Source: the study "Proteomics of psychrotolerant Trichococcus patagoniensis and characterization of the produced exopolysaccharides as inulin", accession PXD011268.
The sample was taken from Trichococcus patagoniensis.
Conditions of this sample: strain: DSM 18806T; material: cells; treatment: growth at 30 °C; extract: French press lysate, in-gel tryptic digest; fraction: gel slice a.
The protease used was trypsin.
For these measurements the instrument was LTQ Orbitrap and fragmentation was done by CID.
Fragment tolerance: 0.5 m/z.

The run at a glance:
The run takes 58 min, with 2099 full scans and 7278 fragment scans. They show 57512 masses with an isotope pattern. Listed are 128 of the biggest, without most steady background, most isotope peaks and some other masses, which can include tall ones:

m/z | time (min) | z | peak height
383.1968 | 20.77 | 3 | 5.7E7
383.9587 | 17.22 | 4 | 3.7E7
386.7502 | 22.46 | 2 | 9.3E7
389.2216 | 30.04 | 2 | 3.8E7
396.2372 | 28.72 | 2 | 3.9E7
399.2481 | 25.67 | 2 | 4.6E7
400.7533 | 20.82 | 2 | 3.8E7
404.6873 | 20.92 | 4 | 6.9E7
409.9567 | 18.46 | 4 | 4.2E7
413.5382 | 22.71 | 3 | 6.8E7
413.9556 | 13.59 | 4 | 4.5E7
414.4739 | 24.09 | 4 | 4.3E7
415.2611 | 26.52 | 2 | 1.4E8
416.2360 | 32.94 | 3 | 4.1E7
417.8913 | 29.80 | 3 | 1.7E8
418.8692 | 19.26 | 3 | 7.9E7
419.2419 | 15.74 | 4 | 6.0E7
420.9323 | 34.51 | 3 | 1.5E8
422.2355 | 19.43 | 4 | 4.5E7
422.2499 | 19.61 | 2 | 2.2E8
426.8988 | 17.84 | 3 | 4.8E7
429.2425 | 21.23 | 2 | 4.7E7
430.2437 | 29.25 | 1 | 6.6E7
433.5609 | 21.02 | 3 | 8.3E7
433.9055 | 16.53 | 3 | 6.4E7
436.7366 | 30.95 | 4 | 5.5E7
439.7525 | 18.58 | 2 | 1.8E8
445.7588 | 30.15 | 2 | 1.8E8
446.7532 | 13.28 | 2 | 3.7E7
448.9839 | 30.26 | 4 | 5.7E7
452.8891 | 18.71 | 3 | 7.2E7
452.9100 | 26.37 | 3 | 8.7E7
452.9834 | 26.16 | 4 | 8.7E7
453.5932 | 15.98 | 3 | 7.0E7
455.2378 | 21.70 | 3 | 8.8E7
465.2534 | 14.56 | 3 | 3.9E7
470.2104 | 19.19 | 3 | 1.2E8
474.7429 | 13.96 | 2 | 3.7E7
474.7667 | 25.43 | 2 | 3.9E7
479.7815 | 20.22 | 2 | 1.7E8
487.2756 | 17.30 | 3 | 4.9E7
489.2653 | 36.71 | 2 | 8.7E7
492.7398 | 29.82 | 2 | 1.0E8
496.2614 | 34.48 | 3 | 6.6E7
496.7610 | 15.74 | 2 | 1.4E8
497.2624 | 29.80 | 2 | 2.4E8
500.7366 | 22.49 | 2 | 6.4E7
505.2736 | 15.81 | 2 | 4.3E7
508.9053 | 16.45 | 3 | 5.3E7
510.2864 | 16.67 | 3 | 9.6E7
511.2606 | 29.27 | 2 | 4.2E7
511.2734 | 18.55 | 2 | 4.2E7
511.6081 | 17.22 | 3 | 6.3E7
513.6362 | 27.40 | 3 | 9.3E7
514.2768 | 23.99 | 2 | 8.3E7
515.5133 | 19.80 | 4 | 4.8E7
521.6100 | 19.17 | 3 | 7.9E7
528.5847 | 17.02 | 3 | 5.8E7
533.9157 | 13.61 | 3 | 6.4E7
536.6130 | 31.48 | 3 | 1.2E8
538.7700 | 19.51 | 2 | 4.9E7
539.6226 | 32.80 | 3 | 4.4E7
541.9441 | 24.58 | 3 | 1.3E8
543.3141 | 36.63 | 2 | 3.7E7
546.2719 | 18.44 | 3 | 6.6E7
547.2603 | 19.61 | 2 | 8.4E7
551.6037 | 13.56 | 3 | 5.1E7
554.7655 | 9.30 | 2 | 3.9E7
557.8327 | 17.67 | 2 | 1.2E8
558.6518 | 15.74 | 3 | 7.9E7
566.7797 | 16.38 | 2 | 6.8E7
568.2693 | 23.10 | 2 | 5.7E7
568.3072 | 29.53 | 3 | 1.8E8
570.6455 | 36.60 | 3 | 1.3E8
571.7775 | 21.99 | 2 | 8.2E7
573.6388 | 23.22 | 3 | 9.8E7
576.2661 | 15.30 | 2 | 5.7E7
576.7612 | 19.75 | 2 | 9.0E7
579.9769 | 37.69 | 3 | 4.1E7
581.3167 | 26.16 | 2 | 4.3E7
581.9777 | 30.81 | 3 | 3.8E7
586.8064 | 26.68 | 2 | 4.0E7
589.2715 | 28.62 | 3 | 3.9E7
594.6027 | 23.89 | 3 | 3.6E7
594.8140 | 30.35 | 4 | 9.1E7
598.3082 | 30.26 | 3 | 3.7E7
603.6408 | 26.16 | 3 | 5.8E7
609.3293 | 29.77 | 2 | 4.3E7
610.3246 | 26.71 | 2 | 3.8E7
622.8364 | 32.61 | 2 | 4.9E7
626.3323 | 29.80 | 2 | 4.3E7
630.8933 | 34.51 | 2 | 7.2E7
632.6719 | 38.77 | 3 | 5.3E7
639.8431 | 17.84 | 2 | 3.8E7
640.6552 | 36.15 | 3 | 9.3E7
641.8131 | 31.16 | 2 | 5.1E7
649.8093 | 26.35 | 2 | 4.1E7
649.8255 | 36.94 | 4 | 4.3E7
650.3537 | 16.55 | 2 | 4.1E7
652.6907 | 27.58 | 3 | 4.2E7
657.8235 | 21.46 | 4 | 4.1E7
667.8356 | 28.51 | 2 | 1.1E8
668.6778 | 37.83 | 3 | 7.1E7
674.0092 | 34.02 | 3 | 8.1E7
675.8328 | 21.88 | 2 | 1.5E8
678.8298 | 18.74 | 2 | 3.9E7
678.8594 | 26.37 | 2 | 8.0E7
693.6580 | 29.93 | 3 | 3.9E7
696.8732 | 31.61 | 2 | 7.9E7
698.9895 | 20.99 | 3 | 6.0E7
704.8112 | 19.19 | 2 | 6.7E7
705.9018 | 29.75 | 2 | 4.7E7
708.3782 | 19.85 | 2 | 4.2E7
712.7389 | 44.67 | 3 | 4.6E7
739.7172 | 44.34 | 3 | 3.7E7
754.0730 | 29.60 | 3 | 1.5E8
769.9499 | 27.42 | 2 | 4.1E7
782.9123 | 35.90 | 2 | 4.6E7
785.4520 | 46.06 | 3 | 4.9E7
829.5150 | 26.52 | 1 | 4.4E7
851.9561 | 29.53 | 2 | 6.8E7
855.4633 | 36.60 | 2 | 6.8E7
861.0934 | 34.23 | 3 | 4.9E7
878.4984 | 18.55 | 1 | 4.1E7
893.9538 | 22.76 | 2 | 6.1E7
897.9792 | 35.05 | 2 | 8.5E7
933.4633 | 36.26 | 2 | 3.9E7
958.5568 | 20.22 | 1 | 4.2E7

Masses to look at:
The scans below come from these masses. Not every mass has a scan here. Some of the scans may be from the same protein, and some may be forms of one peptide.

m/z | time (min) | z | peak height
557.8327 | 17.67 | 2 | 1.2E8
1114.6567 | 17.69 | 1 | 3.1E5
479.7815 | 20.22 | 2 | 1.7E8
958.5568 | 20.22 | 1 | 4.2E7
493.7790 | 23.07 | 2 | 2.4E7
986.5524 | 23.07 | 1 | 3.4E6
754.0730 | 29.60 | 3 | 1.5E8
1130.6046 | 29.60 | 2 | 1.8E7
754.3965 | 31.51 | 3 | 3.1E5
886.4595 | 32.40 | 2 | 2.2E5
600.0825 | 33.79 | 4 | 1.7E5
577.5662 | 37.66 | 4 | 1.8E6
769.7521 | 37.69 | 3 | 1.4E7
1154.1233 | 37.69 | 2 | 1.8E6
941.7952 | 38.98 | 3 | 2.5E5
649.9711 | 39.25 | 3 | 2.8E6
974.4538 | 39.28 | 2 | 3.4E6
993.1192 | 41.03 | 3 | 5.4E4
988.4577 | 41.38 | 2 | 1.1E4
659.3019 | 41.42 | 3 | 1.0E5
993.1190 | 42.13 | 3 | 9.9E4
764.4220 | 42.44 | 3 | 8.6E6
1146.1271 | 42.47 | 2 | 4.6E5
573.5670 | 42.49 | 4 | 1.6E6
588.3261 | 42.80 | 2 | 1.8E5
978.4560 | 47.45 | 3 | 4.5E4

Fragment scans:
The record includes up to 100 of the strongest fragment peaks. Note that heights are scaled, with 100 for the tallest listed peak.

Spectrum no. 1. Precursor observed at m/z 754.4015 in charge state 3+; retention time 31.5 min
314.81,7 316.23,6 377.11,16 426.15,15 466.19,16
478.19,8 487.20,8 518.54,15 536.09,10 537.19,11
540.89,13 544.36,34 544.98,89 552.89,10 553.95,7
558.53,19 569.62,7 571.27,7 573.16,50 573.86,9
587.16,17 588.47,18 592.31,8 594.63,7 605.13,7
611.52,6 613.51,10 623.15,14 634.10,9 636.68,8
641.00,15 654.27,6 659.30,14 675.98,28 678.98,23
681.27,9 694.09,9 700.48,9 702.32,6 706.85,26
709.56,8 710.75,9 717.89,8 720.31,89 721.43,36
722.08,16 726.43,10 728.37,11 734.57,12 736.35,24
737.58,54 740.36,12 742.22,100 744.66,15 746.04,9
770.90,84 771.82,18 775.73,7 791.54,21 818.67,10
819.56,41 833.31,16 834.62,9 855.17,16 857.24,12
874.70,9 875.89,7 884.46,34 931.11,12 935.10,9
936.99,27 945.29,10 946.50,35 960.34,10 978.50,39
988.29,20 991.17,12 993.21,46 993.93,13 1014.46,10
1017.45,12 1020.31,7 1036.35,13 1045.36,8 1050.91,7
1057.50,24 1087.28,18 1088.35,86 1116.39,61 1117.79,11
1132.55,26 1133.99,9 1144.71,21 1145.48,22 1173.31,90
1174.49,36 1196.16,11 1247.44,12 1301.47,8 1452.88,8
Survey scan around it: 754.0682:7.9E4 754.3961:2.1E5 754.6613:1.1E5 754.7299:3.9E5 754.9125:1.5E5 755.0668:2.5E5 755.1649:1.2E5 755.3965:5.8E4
Top hit: AAYSTGKPALGVGPGN[+0.9840]VPAYIEK (very likely)
From: Aldehyde-alcohol dehydrogenase (C8U37_1337, A0A2T5I843)
Peak assignments: b12++ at 558.53 | y11++ at 573.16 | b13++ at 587.16 | y5-H2O at 605.13 | y5 at 623.15 | b7 at 678.98 | y6-H2O at 702.32 | y6 at 720.31 | y6 13C at 721.43 | b16++ at 722.08 | b18++ or y7 at 819.56 | b19++ at 855.17 | y18++ at 884.46 | y19++ at 935.10 | b20++ at 936.99 | b10 at 960.34 | y20++ at 978.50 | y9 at 991.17 | b21++ at 993.21 | b11 at 1017.45 | y21-H2O++ at 1050.91 | y10 at 1088.35 | b12 at 1116.39 | y11 at 1145.48 | b13 at 1173.31 | b13 13C at 1174.49 | y13 at 1301.47

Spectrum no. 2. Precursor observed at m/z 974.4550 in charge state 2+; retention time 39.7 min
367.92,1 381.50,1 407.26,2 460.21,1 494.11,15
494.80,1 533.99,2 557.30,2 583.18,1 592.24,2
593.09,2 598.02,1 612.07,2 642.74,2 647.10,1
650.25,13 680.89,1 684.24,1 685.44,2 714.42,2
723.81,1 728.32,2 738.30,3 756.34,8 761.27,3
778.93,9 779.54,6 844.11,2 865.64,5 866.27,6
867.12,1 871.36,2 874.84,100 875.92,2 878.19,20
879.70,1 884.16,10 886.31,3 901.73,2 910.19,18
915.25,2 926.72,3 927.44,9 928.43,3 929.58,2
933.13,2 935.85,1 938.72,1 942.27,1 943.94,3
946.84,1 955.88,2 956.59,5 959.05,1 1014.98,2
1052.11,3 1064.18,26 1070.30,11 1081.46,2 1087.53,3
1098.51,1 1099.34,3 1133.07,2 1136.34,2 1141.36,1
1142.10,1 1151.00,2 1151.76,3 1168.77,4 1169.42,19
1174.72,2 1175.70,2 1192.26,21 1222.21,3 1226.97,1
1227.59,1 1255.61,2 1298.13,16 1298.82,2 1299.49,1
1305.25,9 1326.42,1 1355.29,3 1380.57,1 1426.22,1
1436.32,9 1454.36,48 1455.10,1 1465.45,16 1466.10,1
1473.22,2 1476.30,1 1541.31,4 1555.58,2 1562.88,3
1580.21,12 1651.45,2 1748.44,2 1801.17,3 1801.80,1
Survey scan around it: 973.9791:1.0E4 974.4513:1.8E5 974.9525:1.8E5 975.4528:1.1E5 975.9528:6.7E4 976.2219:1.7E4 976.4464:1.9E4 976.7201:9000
Top hit: AGAPADC[+57.0215]IQWVEGVSMEK (near certain)
From: Aldehyde-alcohol dehydrogenase (C8U37_1337, A0A2T5I843)
Peak assignments: y4 at 494.11 | y5 at 593.09 | y6 at 650.25 | b8 at 756.34 | y7-H2O at 761.27 | y7 at 778.93 | y15-H2O++ at 865.64 | y15++ at 874.84 | y8 at 878.19 | b9 at 884.16 | y16++ at 910.19 | b10-H2O at 1052.11 | y9 at 1064.18 | b10 at 1070.30 | b11 at 1169.42 | y10 at 1192.26 | b12 at 1298.13 | y11 at 1305.25 | b13 at 1355.29 | b14-H2O at 1436.32 | b14 at 1454.36 | y12 at 1465.45 | b15 at 1541.31 | y13 at 1580.21 | y14 at 1651.45

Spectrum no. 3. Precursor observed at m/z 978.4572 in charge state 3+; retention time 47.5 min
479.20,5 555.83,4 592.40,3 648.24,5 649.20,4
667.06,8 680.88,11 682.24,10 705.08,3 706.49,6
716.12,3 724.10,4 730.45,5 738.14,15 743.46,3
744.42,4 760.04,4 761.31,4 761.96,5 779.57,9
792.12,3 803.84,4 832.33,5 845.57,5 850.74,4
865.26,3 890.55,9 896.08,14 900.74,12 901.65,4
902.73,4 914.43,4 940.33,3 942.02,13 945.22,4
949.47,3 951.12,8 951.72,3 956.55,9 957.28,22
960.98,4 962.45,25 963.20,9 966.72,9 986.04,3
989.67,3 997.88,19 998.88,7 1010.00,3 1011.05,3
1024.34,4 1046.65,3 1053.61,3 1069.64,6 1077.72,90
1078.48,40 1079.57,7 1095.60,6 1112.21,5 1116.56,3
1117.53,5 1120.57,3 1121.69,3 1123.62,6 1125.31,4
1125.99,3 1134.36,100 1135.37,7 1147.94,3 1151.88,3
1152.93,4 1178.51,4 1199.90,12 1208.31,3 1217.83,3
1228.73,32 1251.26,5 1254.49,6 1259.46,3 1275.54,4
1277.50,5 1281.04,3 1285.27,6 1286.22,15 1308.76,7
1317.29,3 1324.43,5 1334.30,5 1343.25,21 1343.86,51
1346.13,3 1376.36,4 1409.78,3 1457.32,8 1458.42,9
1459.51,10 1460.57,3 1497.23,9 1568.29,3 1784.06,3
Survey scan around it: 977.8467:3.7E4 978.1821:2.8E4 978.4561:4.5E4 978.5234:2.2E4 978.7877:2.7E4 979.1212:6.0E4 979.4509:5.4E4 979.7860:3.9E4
Top hit: TFDNGMIC[+57.0215]ASEQAAIVDSEIYDEVKK (very likely)
From: Aldehyde-alcohol dehydrogenase (C8U37_1337, A0A2T5I843)
Peak assignments: b6-H2O at 648.24 | b7-H2O at 761.31 | b7 at 779.57 | y24+++ at 896.08 | y17++ at 962.45 | y18++ at 997.88 | y20++ at 1134.36 | y21++ at 1199.90 | y22++ at 1228.73 | y24++ at 1343.25

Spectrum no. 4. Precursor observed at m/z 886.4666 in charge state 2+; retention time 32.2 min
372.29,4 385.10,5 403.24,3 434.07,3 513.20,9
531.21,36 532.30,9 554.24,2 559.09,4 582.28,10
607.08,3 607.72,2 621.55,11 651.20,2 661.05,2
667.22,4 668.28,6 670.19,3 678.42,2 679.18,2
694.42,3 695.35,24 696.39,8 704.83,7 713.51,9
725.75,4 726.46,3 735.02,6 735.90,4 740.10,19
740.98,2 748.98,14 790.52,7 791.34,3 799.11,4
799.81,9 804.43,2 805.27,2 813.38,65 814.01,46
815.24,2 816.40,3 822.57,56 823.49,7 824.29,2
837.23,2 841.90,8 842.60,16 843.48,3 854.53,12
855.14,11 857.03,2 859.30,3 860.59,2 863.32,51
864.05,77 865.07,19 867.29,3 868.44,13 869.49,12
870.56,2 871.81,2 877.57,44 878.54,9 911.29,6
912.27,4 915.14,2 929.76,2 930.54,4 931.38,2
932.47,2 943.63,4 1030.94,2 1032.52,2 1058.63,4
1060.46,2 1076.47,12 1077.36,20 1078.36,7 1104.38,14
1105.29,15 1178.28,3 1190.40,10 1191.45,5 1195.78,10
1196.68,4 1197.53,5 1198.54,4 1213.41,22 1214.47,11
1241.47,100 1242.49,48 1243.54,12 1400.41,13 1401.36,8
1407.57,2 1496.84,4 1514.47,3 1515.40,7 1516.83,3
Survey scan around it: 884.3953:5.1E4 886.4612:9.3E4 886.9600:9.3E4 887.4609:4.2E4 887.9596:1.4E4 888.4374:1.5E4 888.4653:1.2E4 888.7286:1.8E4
Top hit: unidentified

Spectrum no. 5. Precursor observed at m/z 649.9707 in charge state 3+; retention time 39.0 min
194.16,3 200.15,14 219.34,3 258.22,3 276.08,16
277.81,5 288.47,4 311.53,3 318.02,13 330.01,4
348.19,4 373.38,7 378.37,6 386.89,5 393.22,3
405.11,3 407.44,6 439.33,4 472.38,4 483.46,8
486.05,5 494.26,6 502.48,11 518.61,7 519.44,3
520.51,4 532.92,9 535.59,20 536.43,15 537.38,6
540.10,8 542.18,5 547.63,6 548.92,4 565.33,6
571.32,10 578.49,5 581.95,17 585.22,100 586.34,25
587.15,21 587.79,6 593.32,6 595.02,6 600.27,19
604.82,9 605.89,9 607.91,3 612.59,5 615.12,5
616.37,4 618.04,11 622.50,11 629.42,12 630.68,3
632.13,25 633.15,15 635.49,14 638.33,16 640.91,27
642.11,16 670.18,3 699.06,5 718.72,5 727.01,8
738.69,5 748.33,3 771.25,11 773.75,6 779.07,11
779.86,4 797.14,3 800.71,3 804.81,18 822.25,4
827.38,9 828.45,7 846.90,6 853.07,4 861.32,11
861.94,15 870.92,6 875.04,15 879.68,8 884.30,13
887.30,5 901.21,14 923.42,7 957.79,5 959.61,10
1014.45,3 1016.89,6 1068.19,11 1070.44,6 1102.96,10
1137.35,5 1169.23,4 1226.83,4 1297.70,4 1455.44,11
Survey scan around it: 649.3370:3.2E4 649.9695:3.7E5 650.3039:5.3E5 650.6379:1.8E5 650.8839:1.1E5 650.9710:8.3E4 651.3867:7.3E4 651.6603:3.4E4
Same neutral mass as scan 2, in a different charge state. The peaks in common include that scan's b9, b10, y4, y5, y7 and y15++.
Top hit: AGAPADC[+57.0215]IQWVEGVSMEK (near certain)
From: Aldehyde-alcohol dehydrogenase (C8U37_1337, A0A2T5I843)
Peak assignments: b3 at 200.15 | y2 at 276.08 | y4 at 494.26 | y9++ at 532.92 | b10++ at 535.59 | b11++ at 585.22 | y5 at 593.32 | b12-H2O++ at 640.91 | b15++ at 771.25 | y7 at 779.07 | y8-NH3 at 861.32 | y15++ at 875.04 | b9 at 884.30 | b17++ or y16-H2O++ at 901.21 | b10 at 1070.44

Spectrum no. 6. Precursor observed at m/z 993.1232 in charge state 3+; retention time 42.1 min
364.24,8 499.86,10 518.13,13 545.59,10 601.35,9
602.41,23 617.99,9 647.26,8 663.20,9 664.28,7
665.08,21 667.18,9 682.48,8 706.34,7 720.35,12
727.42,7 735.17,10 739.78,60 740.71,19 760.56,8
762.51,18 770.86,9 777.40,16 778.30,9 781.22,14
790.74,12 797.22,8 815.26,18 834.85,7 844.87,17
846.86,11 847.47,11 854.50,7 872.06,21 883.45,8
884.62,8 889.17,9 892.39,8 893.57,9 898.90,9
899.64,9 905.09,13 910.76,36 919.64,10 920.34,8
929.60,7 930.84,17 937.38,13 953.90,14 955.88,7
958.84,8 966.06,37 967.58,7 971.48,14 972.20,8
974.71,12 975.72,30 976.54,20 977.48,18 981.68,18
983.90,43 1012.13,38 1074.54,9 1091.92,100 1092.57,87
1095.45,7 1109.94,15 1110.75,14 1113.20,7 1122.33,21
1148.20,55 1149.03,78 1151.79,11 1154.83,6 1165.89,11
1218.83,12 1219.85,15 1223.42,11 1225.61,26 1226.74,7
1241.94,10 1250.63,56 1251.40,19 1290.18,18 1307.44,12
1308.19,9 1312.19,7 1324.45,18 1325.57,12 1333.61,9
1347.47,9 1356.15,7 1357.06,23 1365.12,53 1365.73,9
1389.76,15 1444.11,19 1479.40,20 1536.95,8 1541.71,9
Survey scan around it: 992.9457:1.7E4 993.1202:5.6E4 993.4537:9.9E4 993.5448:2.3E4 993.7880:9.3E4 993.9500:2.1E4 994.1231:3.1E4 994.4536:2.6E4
Against scan 3, this peptide measures about 44.00 Da heavier. Moved by the same mass, divided by the ion's charge: scan 3's y22++ to 1250.63, y24++ to 1365.12, y24+++ to 910.76.
Top hit: TFDNGM[+15.9949]IC[+57.0215]AS[+27.9949]EQAAIVDSEIYDEVKK (likely)
From: Aldehyde-alcohol dehydrogenase (C8U37_1337, A0A2T5I843), if the peptide is right
Peak assignments: b3 at 364.24 | b5-NH3 at 518.13 | y5-NH3 at 601.35 | b14++ at 770.86 | b7-H2O at 777.40 | b7-H2O 13C at 778.30 | y14++ at 790.74 | y21+++ at 815.26 | y15++ at 854.50 | y24+++ at 910.76 | b8-H2O at 937.38 | y17-H2O++ at 967.58 | y18++ at 1012.13 | y19++ at 1091.92 | y20++ at 1149.03 | y10 at 1225.61 | y10 13C at 1226.74 | y22++ at 1250.63 | y24-H2O++ at 1356.15 | y24++ at 1365.12

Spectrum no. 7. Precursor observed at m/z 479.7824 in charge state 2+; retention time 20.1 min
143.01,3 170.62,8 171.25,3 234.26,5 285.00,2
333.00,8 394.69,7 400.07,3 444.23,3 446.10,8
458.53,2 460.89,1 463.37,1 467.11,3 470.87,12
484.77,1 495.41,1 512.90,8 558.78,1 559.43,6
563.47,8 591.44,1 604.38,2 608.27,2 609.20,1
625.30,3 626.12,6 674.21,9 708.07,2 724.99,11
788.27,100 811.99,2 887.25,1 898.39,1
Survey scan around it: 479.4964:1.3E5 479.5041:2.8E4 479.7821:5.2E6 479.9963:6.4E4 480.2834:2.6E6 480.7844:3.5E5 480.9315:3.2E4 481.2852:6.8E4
Top hit: AVNDIIVSK (near certain)
From: Aldehyde-alcohol dehydrogenase (C8U37_1337, A0A2T5I843)
Peak assignments: a2 at 143.01 | y3 at 333.00 | y7++ at 394.69 | b4 at 400.07 | y8++ at 444.23 | y4 at 446.10 | prec-H2O++ at 470.87 | b5 at 512.90 | b6 at 626.12 | y6 at 674.21 | b7-NH3 at 708.07 | b7 at 724.99 | y7 at 788.27

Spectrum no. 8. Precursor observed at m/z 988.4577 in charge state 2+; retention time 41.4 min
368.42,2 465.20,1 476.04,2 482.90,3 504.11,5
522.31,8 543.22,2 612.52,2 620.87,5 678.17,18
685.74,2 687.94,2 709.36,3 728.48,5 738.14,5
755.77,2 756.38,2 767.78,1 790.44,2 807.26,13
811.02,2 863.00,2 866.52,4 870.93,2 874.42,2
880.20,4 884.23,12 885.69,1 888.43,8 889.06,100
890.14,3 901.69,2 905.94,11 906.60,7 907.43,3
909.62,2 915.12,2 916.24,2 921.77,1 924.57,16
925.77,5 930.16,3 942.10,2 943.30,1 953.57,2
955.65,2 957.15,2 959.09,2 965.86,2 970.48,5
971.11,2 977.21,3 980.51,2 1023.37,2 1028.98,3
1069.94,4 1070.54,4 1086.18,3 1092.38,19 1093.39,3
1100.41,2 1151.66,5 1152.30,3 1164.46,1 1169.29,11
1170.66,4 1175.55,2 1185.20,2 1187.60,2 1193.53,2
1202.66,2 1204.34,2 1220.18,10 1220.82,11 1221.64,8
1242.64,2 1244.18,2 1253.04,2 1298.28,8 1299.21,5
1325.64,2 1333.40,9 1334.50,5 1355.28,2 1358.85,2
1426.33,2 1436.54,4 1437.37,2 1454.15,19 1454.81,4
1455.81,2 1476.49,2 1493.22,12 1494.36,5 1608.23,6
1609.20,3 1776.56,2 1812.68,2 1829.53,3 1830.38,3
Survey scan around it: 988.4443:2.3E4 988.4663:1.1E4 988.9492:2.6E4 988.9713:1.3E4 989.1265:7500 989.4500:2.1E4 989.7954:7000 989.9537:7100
Compared with scan 2, the neutral mass is about 28.01 Da heavier. The peaks in common include that scan's b9, b11, b12 and b13. Shifted by that mass: that scan's y4 to 522.31, y6 to 678.17, y7 to 807.26, y8 to 905.94, y9 to 1092.38.
Top hit: AGAPADC[+57.0215]IQWVEGVS[+27.9949]MEK (very likely)
From: Aldehyde-alcohol dehydrogenase (C8U37_1337, A0A2T5I843)
Peak assignments: b6 at 482.90 | y4-H2O at 504.11 | y4 at 522.31 | y6 at 678.17 | b8-H2O at 738.14 | y7 at 807.26 | b9 at 884.23 | y15++ at 889.06 | y8 at 905.94 | y16++ at 924.57 | y9 at 1092.38 | y9 13C at 1093.39 | b11-NH3 at 1152.30 | b11 at 1169.29 | y10 at 1220.18 | b12 at 1298.28 | b12 13C at 1299.21 | y11 at 1333.40 | y11 13C at 1334.50 | b13 at 1355.28 | b14-H2O at 1436.54 | y12 at 1493.22 | y12 13C at 1494.36 | y15 at 1776.56

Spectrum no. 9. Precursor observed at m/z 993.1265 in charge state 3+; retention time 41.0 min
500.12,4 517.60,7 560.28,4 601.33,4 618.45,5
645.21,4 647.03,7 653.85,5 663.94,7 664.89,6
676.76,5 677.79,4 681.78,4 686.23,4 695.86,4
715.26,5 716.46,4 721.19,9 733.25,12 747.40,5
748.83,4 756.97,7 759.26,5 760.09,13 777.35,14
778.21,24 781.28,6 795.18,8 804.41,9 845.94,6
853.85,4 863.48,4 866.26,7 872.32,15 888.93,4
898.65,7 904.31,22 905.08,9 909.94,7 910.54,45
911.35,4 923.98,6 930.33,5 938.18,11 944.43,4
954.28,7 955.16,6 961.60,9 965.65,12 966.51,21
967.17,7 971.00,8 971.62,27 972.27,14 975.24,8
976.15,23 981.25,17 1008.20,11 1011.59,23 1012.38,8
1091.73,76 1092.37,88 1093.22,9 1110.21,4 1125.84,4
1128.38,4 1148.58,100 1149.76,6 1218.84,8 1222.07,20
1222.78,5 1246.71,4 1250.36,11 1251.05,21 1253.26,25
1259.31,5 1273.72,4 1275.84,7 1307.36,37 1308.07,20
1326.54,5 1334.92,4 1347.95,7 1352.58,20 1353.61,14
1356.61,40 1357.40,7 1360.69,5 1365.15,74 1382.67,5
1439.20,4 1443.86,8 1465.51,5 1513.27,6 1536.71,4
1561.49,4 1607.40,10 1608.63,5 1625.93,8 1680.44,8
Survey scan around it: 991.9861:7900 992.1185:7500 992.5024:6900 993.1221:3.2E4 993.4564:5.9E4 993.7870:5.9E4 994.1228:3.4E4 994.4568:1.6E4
Against scan 3, this peptide measures about 44.01 Da heavier. Shifted by that mass, divided by the ion's charge: that scan's y21++ to 1222.07, y22++ to 1251.05, y24++ to 1365.15, y24+++ to 910.54.
Top hit: TFDNGM[+15.9949]IC[+57.0215]ASEQAAIVDS[+27.9949]EIYDEVKK (likely)
From: Aldehyde-alcohol dehydrogenase (C8U37_1337, A0A2T5I843), if the peptide is right
Peak assignments: y5-NH3 at 601.33 | y5 at 618.45 | b13++ at 721.19 | b14++ at 756.97 | y13-H2O++ or y20-H2O+++ at 760.09 | b7-H2O at 777.35 | b7-NH3 at 778.21 | y6 at 781.28 | y14++ or b15-H2O++ at 804.41 | y23+++ at 872.32 | y24+++ at 910.54 | y19++ at 1092.37 | y20++ at 1148.58 | y21++ at 1222.07 | y22++ at 1251.05 | y23++ at 1307.36 | y24-NH3++ or y24-H2O++ at 1356.61 | y24++ at 1365.15 | y13 at 1536.71 | b15 at 1625.93

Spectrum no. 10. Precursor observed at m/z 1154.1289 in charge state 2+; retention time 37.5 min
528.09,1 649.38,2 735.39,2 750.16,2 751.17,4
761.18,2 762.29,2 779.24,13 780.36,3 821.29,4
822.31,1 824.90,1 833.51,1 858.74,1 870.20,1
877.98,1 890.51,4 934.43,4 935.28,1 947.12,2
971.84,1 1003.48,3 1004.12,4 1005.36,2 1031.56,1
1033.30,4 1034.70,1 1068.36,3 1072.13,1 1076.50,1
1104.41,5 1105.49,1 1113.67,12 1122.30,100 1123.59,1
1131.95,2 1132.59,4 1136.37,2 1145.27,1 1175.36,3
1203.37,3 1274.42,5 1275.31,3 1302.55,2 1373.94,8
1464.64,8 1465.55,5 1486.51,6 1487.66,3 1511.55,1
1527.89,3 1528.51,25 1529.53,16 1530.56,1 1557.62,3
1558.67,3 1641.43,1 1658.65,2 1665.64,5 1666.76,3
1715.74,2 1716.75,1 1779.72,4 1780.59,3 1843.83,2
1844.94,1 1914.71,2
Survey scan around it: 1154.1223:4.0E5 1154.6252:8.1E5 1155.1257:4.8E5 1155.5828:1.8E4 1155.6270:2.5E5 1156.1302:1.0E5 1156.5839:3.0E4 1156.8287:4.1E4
Top hit: TAELINHPEVAVVLATGGAAM[+15.9949]VK (near certain)
From: Aldehyde-alcohol dehydrogenase (C8U37_1337, A0A2T5I843)
Peak assignments: y8 at 750.16 | a7 at 751.17 | b7-H2O at 761.18 | b7 at 779.24 | b7 13C at 780.36 | y9 at 821.29 | y9 13C at 822.31 | y18++ at 890.51 | y10 at 934.43 | y10 13C at 935.28 | y20++ at 1003.48 | y11 at 1033.30 | b10 at 1104.41 | b10 13C at 1105.49 | y12 at 1132.59 | b11 at 1175.36 | y13 at 1203.37 | b12 at 1274.42 | b12 13C at 1275.31 | y14 at 1302.55 | b14 at 1486.51 | b14 13C at 1487.66 | y16 at 1528.51 | y16 13C at 1529.53 | b15 at 1557.62 | b15 13C at 1558.67 | b16 at 1658.65 | y17 at 1665.64 | y17 13C at 1666.76 | b17 at 1715.74 | b17 13C at 1716.75 | y18 at 1779.72 | y18 13C at 1780.59 | b19 at 1843.83 | b19 13C at 1844.94

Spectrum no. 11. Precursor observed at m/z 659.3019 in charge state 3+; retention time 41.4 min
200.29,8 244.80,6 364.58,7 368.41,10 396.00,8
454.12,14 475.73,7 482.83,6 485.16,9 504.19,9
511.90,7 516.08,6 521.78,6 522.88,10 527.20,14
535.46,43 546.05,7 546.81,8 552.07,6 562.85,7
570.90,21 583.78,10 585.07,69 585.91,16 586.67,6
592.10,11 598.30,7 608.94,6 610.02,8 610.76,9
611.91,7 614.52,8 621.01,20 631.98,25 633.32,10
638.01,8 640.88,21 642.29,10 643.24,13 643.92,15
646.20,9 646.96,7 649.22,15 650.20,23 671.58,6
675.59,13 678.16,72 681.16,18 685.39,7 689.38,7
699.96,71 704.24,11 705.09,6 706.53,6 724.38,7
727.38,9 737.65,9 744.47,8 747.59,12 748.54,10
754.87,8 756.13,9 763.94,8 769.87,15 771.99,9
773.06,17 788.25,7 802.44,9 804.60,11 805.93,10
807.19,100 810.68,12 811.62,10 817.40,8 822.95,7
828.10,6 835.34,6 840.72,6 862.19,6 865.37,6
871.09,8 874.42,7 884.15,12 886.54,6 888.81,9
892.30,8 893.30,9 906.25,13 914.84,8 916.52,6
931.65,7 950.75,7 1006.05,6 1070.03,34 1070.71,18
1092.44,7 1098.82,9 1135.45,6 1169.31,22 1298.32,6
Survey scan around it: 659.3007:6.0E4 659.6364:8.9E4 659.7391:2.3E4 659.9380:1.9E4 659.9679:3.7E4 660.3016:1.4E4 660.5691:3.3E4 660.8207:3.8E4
Same neutral mass as scan 8, at another charge and at about the same time. The peaks in common include that scan's b9, b11, b12, y6, y7, y8, y9 and y15++.
Top hit: AGAPADC[+57.0215]IQWVEGVS[+27.9949]MEK (very likely)
From: Aldehyde-alcohol dehydrogenase (C8U37_1337, A0A2T5I843)
Peak assignments: b10++ at 535.46 | y9++ at 546.81 | b11++ at 585.07 | y10++ at 610.76 | y5 at 621.01 | b12-H2O++ at 640.88 | b7 at 643.24 | y6 at 678.16 | y12++ at 747.59 | b8 at 756.13 | y13++ at 804.60 | y7 at 807.19 | b9 at 884.15 | y15++ at 888.81 | y8 at 906.25 | b10 at 1070.03 | y9 at 1092.44 | b11 at 1169.31 | b12 at 1298.32

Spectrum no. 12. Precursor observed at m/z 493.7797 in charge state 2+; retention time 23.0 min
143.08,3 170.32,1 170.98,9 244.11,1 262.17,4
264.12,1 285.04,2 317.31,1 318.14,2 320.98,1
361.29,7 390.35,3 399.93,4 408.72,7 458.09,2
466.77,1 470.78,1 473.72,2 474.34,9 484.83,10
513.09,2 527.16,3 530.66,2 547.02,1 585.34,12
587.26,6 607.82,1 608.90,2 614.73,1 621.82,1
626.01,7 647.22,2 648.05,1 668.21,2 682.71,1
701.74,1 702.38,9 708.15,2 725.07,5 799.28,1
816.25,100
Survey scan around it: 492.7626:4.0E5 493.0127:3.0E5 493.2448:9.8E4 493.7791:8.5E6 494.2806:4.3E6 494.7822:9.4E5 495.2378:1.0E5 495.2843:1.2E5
Relative to scan 7, the neutral mass is about 27.99 Da heavier. Shared peaks include scan 7's b4 and b5. Moved by the same mass, divided by the ion's charge: scan 7's y3 to 361.29, y4 to 474.34, y6 to 702.38, y7 to 816.25, y7++ to 408.72.
Top hit: AVNDIIVS[+27.9949]K (very likely)
From: Aldehyde-alcohol dehydrogenase (C8U37_1337, A0A2T5I843)
Peak assignments: a2 at 143.08 | b2 at 170.98 | y2 at 262.17 | b3 at 285.04 | y3 at 361.29 | b4 at 399.93 | y7++ at 408.72 | y8++ at 458.09 | y4 at 474.34 | prec-H2O++ at 484.83 | b5 at 513.09 | y5 at 587.26 | y6 at 702.38 | y7 at 816.25

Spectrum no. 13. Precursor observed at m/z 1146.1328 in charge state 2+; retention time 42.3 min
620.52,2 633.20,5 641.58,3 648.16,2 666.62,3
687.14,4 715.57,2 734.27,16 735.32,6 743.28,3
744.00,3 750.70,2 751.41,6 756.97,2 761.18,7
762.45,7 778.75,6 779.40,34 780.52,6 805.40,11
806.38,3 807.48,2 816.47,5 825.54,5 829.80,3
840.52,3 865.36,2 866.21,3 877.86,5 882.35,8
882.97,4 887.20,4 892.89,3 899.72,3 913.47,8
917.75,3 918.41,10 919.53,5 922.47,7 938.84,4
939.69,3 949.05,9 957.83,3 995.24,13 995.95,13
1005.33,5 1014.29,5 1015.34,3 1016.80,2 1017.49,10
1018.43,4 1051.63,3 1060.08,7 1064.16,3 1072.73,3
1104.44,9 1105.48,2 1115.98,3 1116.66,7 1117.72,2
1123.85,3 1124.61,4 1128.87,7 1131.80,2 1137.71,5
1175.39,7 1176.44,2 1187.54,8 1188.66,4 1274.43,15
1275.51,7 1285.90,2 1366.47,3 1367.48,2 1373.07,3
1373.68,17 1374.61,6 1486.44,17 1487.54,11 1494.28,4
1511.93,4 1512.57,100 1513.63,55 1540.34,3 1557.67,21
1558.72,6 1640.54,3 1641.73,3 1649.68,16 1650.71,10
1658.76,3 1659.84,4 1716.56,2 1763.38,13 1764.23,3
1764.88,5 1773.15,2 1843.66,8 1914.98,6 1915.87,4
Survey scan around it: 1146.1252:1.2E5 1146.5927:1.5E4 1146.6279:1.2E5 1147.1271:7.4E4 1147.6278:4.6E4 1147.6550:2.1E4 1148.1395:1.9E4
Compared with scan 10, the neutral mass is about 15.99 Da lighter. The peaks in common include scan 10's b7, b10, b11, b12, b14, b15 and b16. Moved by the same mass: scan 10's y8 to 734.27, y9 to 805.40, y10 to 918.41, y11 to 1017.49, y12 to 1116.66.
Top hit: TAELINHPEVAVVLATGGAAMVK (near certain)
From: Aldehyde-alcohol dehydrogenase (C8U37_1337, A0A2T5I843)
Peak assignments: y7 at 633.20 | y8 at 734.27 | y8 13C at 735.32 | a7 at 751.41 | b7-H2O at 761.18 | b7 at 779.40 | b7 13C at 780.52 | y9 at 805.40 | y9 13C at 806.38 | y18++ at 882.35 | y10 at 918.41 | y10 13C at 919.53 | b20-H2O++ at 949.05 | y20++ at 995.95 | b9 at 1005.33 | y11 at 1017.49 | y11 13C at 1018.43 | b10 at 1104.44 | b10 13C at 1105.48 | y12 at 1116.66 | y12 13C at 1117.72 | b11 at 1175.39 | b11 13C at 1176.44 | y13 at 1187.54 | y13 13C at 1188.66 | b12 at 1274.43 | b12 13C at 1275.51 | b13 at 1373.68 | b13 13C at 1374.61 | b14 at 1486.44 | b14 13C at 1487.54 | y16 at 1512.57 | y16 13C at 1513.63 | b15 at 1557.67 | b15 13C at 1558.72 | y17 at 1649.68 | y17 13C at 1650.71 | b16 at 1658.76 | b20 at 1914.98 | b20 13C at 1915.87

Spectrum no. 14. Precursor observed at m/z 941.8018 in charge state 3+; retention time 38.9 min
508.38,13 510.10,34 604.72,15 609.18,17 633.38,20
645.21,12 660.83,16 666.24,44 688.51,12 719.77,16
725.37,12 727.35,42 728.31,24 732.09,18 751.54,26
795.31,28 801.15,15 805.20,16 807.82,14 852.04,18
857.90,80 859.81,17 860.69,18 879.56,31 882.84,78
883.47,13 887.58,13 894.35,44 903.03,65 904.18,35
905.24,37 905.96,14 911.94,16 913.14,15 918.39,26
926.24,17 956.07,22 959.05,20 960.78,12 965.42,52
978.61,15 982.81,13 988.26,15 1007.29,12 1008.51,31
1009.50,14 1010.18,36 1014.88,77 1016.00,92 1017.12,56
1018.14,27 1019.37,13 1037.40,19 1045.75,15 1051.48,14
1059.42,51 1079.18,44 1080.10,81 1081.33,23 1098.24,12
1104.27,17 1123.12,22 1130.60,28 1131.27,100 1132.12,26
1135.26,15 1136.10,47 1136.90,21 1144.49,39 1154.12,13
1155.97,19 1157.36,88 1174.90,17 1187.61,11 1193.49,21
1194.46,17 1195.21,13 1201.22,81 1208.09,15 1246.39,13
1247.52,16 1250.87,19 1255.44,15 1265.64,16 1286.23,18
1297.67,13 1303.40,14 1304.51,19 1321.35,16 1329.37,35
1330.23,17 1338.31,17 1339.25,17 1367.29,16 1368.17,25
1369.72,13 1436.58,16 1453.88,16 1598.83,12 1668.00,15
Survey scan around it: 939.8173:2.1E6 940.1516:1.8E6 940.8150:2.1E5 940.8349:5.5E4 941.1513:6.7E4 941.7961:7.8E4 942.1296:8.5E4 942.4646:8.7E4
Top hit: VVYDAAIKAGAPADC[+57.0215]IQWVEGVSM[+15.9949]EK (near certain)
From: Aldehyde-alcohol dehydrogenase (C8U37_1337, A0A2T5I843)
Peak assignments: y4 at 510.10 | y5 at 609.18 | y6 at 666.24 | y7 at 795.31 | y15++ at 882.84 | y8 at 894.35 | y16++ at 918.39 | b18++ at 965.42 | y18++ at 982.81 | b19++ at 1014.88 | b11 at 1059.42 | b22++ at 1157.36 | b23++ at 1201.22 | b24-H2O++ at 1265.64 | b25++ at 1339.25

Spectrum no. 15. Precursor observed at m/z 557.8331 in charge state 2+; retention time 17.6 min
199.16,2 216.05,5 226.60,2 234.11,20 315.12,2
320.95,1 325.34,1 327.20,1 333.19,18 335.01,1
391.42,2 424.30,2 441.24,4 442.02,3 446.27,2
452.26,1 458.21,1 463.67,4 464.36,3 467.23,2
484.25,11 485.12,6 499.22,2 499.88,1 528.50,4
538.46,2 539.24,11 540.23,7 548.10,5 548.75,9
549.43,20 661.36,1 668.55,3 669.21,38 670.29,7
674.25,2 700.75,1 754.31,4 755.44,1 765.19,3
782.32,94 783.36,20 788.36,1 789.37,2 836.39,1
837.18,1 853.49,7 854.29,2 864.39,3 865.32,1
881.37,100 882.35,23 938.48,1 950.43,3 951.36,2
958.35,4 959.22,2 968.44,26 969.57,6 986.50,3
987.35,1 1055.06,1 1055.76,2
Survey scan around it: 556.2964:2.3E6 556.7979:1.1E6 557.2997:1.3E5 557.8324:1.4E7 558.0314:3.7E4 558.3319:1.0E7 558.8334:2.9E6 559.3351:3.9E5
Against scan 7, the neutral mass is about 156.10 Da heavier. The peaks in common include scan 7's y3 and y4. Moved by the same mass: that scan's b5 to 669.21 (b6 here), b6 to 782.32 (b7 here), b7 to 881.37 (b8 here).
Top hit: RAVNDIIVSK (near certain)
From: Aldehyde-alcohol dehydrogenase (C8U37_1337, A0A2T5I843)
Peak assignments: y2-H2O at 216.05 | y2 at 234.11 | y3 at 333.19 | b4 at 441.24 | y4 at 446.27 | b5-NH3 at 539.24 | prec-H2O++ at 548.75 | b6 at 669.21 | b6 13C at 670.29 | a7 at 754.31 | b7-NH3 at 765.19 | b7 at 782.32 | b7 13C at 783.36 | a8 at 853.49 | b8-NH3 at 864.39 | b8-NH3 13C at 865.32 | b8 at 881.37 | b8 13C at 882.35 | b9-H2O at 950.43 | y9 at 958.35 | y9 13C at 959.22 | b9 at 968.44 | b9 13C at 969.57

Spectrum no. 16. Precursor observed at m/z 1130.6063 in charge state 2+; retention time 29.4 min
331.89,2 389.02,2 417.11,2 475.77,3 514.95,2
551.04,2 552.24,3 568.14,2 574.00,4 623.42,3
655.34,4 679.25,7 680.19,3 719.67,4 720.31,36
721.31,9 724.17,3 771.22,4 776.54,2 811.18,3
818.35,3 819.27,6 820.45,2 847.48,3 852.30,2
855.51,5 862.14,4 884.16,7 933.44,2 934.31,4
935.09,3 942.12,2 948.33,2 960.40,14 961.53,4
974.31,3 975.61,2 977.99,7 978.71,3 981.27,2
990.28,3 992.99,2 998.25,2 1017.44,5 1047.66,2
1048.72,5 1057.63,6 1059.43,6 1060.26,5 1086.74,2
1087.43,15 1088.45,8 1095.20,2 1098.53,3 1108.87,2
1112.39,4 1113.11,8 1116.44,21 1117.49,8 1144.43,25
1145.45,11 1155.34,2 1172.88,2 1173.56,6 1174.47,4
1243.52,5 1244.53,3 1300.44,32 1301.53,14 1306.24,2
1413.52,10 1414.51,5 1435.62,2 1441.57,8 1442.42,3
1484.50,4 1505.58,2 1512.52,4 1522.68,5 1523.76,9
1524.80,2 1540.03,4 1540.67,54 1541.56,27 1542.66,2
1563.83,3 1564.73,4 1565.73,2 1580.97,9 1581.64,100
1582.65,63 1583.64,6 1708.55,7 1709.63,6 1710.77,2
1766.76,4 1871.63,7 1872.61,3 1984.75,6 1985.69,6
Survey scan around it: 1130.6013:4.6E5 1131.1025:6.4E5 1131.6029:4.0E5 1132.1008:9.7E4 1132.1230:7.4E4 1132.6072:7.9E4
Relative to scan 1, this peptide measures about 0.98 Da lighter. Shared peaks include scan 1's b7, b10, b11, b12, b13 and y6.
Top hit: AAYSTGKPALGVGPGNVPAYIEK (near certain)
From: Aldehyde-alcohol dehydrogenase (C8U37_1337, A0A2T5I843)
Peak assignments: y3 at 389.02 | b6 at 551.04 | y4 at 552.24 | b7 at 679.25 | b7 13C at 680.19 | y6 at 720.31 | y6 13C at 721.31 | y8 at 933.44 | y19++ at 934.31 | b10 at 960.40 | b10 13C at 961.53 | y20++ at 977.99 | y9 at 990.28 | b11 at 1017.44 | y21++ at 1059.43 | y10 at 1087.43 | y10 13C at 1088.45 | b12-H2O at 1098.53 | b12 at 1116.44 | b12 13C at 1117.49 | y11 at 1144.43 | y11 13C at 1145.45 | b13-H2O at 1155.34 | b13 at 1173.56 | b13 13C at 1174.47 | y12 at 1243.52 | y12 13C at 1244.53 | y13 at 1300.44 | y13 13C at 1301.53 | y14 at 1413.52 | y14 13C at 1414.51 | b16 at 1441.57 | b16 13C at 1442.42 | y15 at 1484.50 | b17-H2O at 1522.68 | b17-NH3 at 1523.76 | b17-NH3 13C at 1524.80 | b17 at 1540.67 | b17 13C at 1541.56 | y16-H2O at 1563.83 | y16-NH3 at 1564.73 | y16-NH3 13C at 1565.73 | y16 at 1581.64 | y16 13C at 1582.65 | b19 at 1708.55 | b19 13C at 1709.63 | y18 at 1766.76 | b20 at 1871.63 | b20 13C at 1872.61 | b21 at 1984.75 | b21 13C at 1985.69

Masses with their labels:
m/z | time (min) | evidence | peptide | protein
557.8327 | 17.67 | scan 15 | RAVNDIIVSK | Aldehyde-alcohol dehydrogenase (A0A2T5I843)
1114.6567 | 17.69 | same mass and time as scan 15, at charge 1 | RAVNDIIVSK | Aldehyde-alcohol dehydrogenase (A0A2T5I843)
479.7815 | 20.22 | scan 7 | AVNDIIVSK | Aldehyde-alcohol dehydrogenase (A0A2T5I843)
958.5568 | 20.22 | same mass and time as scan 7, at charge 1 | AVNDIIVSK | Aldehyde-alcohol dehydrogenase (A0A2T5I843)
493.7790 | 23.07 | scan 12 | AVNDIIVS[+27.9949]K | Aldehyde-alcohol dehydrogenase (A0A2T5I843)
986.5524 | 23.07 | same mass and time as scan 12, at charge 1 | AVNDIIVS[+27.9949]K | Aldehyde-alcohol dehydrogenase (A0A2T5I843)
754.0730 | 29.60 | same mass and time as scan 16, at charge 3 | AAYSTGKPALGVGPGNVPAYIEK | Aldehyde-alcohol dehydrogenase (A0A2T5I843)
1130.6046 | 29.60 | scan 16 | AAYSTGKPALGVGPGNVPAYIEK | Aldehyde-alcohol dehydrogenase (A0A2T5I843)
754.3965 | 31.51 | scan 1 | AAYSTGKPALGVGPGN[+0.9840]VPAYIEK | Aldehyde-alcohol dehydrogenase (A0A2T5I843)
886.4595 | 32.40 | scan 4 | unassigned | -
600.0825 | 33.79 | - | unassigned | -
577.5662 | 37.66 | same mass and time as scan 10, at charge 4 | TAELINHPEVAVVLATGGAAM[+15.9949]VK | Aldehyde-alcohol dehydrogenase (A0A2T5I843)
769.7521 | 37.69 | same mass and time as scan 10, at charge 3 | TAELINHPEVAVVLATGGAAM[+15.9949]VK | Aldehyde-alcohol dehydrogenase (A0A2T5I843)
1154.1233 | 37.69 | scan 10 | TAELINHPEVAVVLATGGAAM[+15.9949]VK | Aldehyde-alcohol dehydrogenase (A0A2T5I843)
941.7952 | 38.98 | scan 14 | VVYDAAIKAGAPADC[+57.0215]IQWVEGVSM[+15.9949]EK | Aldehyde-alcohol dehydrogenase (A0A2T5I843)
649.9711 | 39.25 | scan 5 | AGAPADC[+57.0215]IQWVEGVSMEK | Aldehyde-alcohol dehydrogenase (A0A2T5I843)
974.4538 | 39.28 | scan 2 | AGAPADC[+57.0215]IQWVEGVSMEK | Aldehyde-alcohol dehydrogenase (A0A2T5I843)
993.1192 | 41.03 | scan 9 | TFDNGM[+15.9949]IC[+57.0215]ASEQAAIVDS[+27.9949]EIYDEVKK (uncertain) | Aldehyde-alcohol dehydrogenase (A0A2T5I843), if the peptide is right
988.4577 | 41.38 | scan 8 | AGAPADC[+57.0215]IQWVEGVS[+27.9949]MEK | Aldehyde-alcohol dehydrogenase (A0A2T5I843)
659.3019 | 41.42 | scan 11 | AGAPADC[+57.0215]IQWVEGVS[+27.9949]MEK | Aldehyde-alcohol dehydrogenase (A0A2T5I843)
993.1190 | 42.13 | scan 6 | TFDNGM[+15.9949]IC[+57.0215]AS[+27.9949]EQAAIVDSEIYDEVKK (uncertain) | Aldehyde-alcohol dehydrogenase (A0A2T5I843), if the peptide is right
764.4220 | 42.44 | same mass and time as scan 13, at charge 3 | TAELINHPEVAVVLATGGAAMVK | Aldehyde-alcohol dehydrogenase (A0A2T5I843)
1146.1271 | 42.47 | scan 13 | TAELINHPEVAVVLATGGAAMVK | Aldehyde-alcohol dehydrogenase (A0A2T5I843)
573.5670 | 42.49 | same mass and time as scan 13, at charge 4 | TAELINHPEVAVVLATGGAAMVK | Aldehyde-alcohol dehydrogenase (A0A2T5I843)
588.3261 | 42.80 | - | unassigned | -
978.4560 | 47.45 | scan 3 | TFDNGMIC[+57.0215]ASEQAAIVDSEIYDEVKK | Aldehyde-alcohol dehydrogenase (A0A2T5I843)

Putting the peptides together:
- Scans 1, 2, 3, 5, 7, 8, 10, 11, 12, 13, 14, 15 and 16: 7 peptides of Aldehyde-alcohol dehydrogenase (C8U37_1337, A0A2T5I843). These scans cover residues 164-235 and 241-276 of its 867 residues. Scans 6 and 9 may belong here too.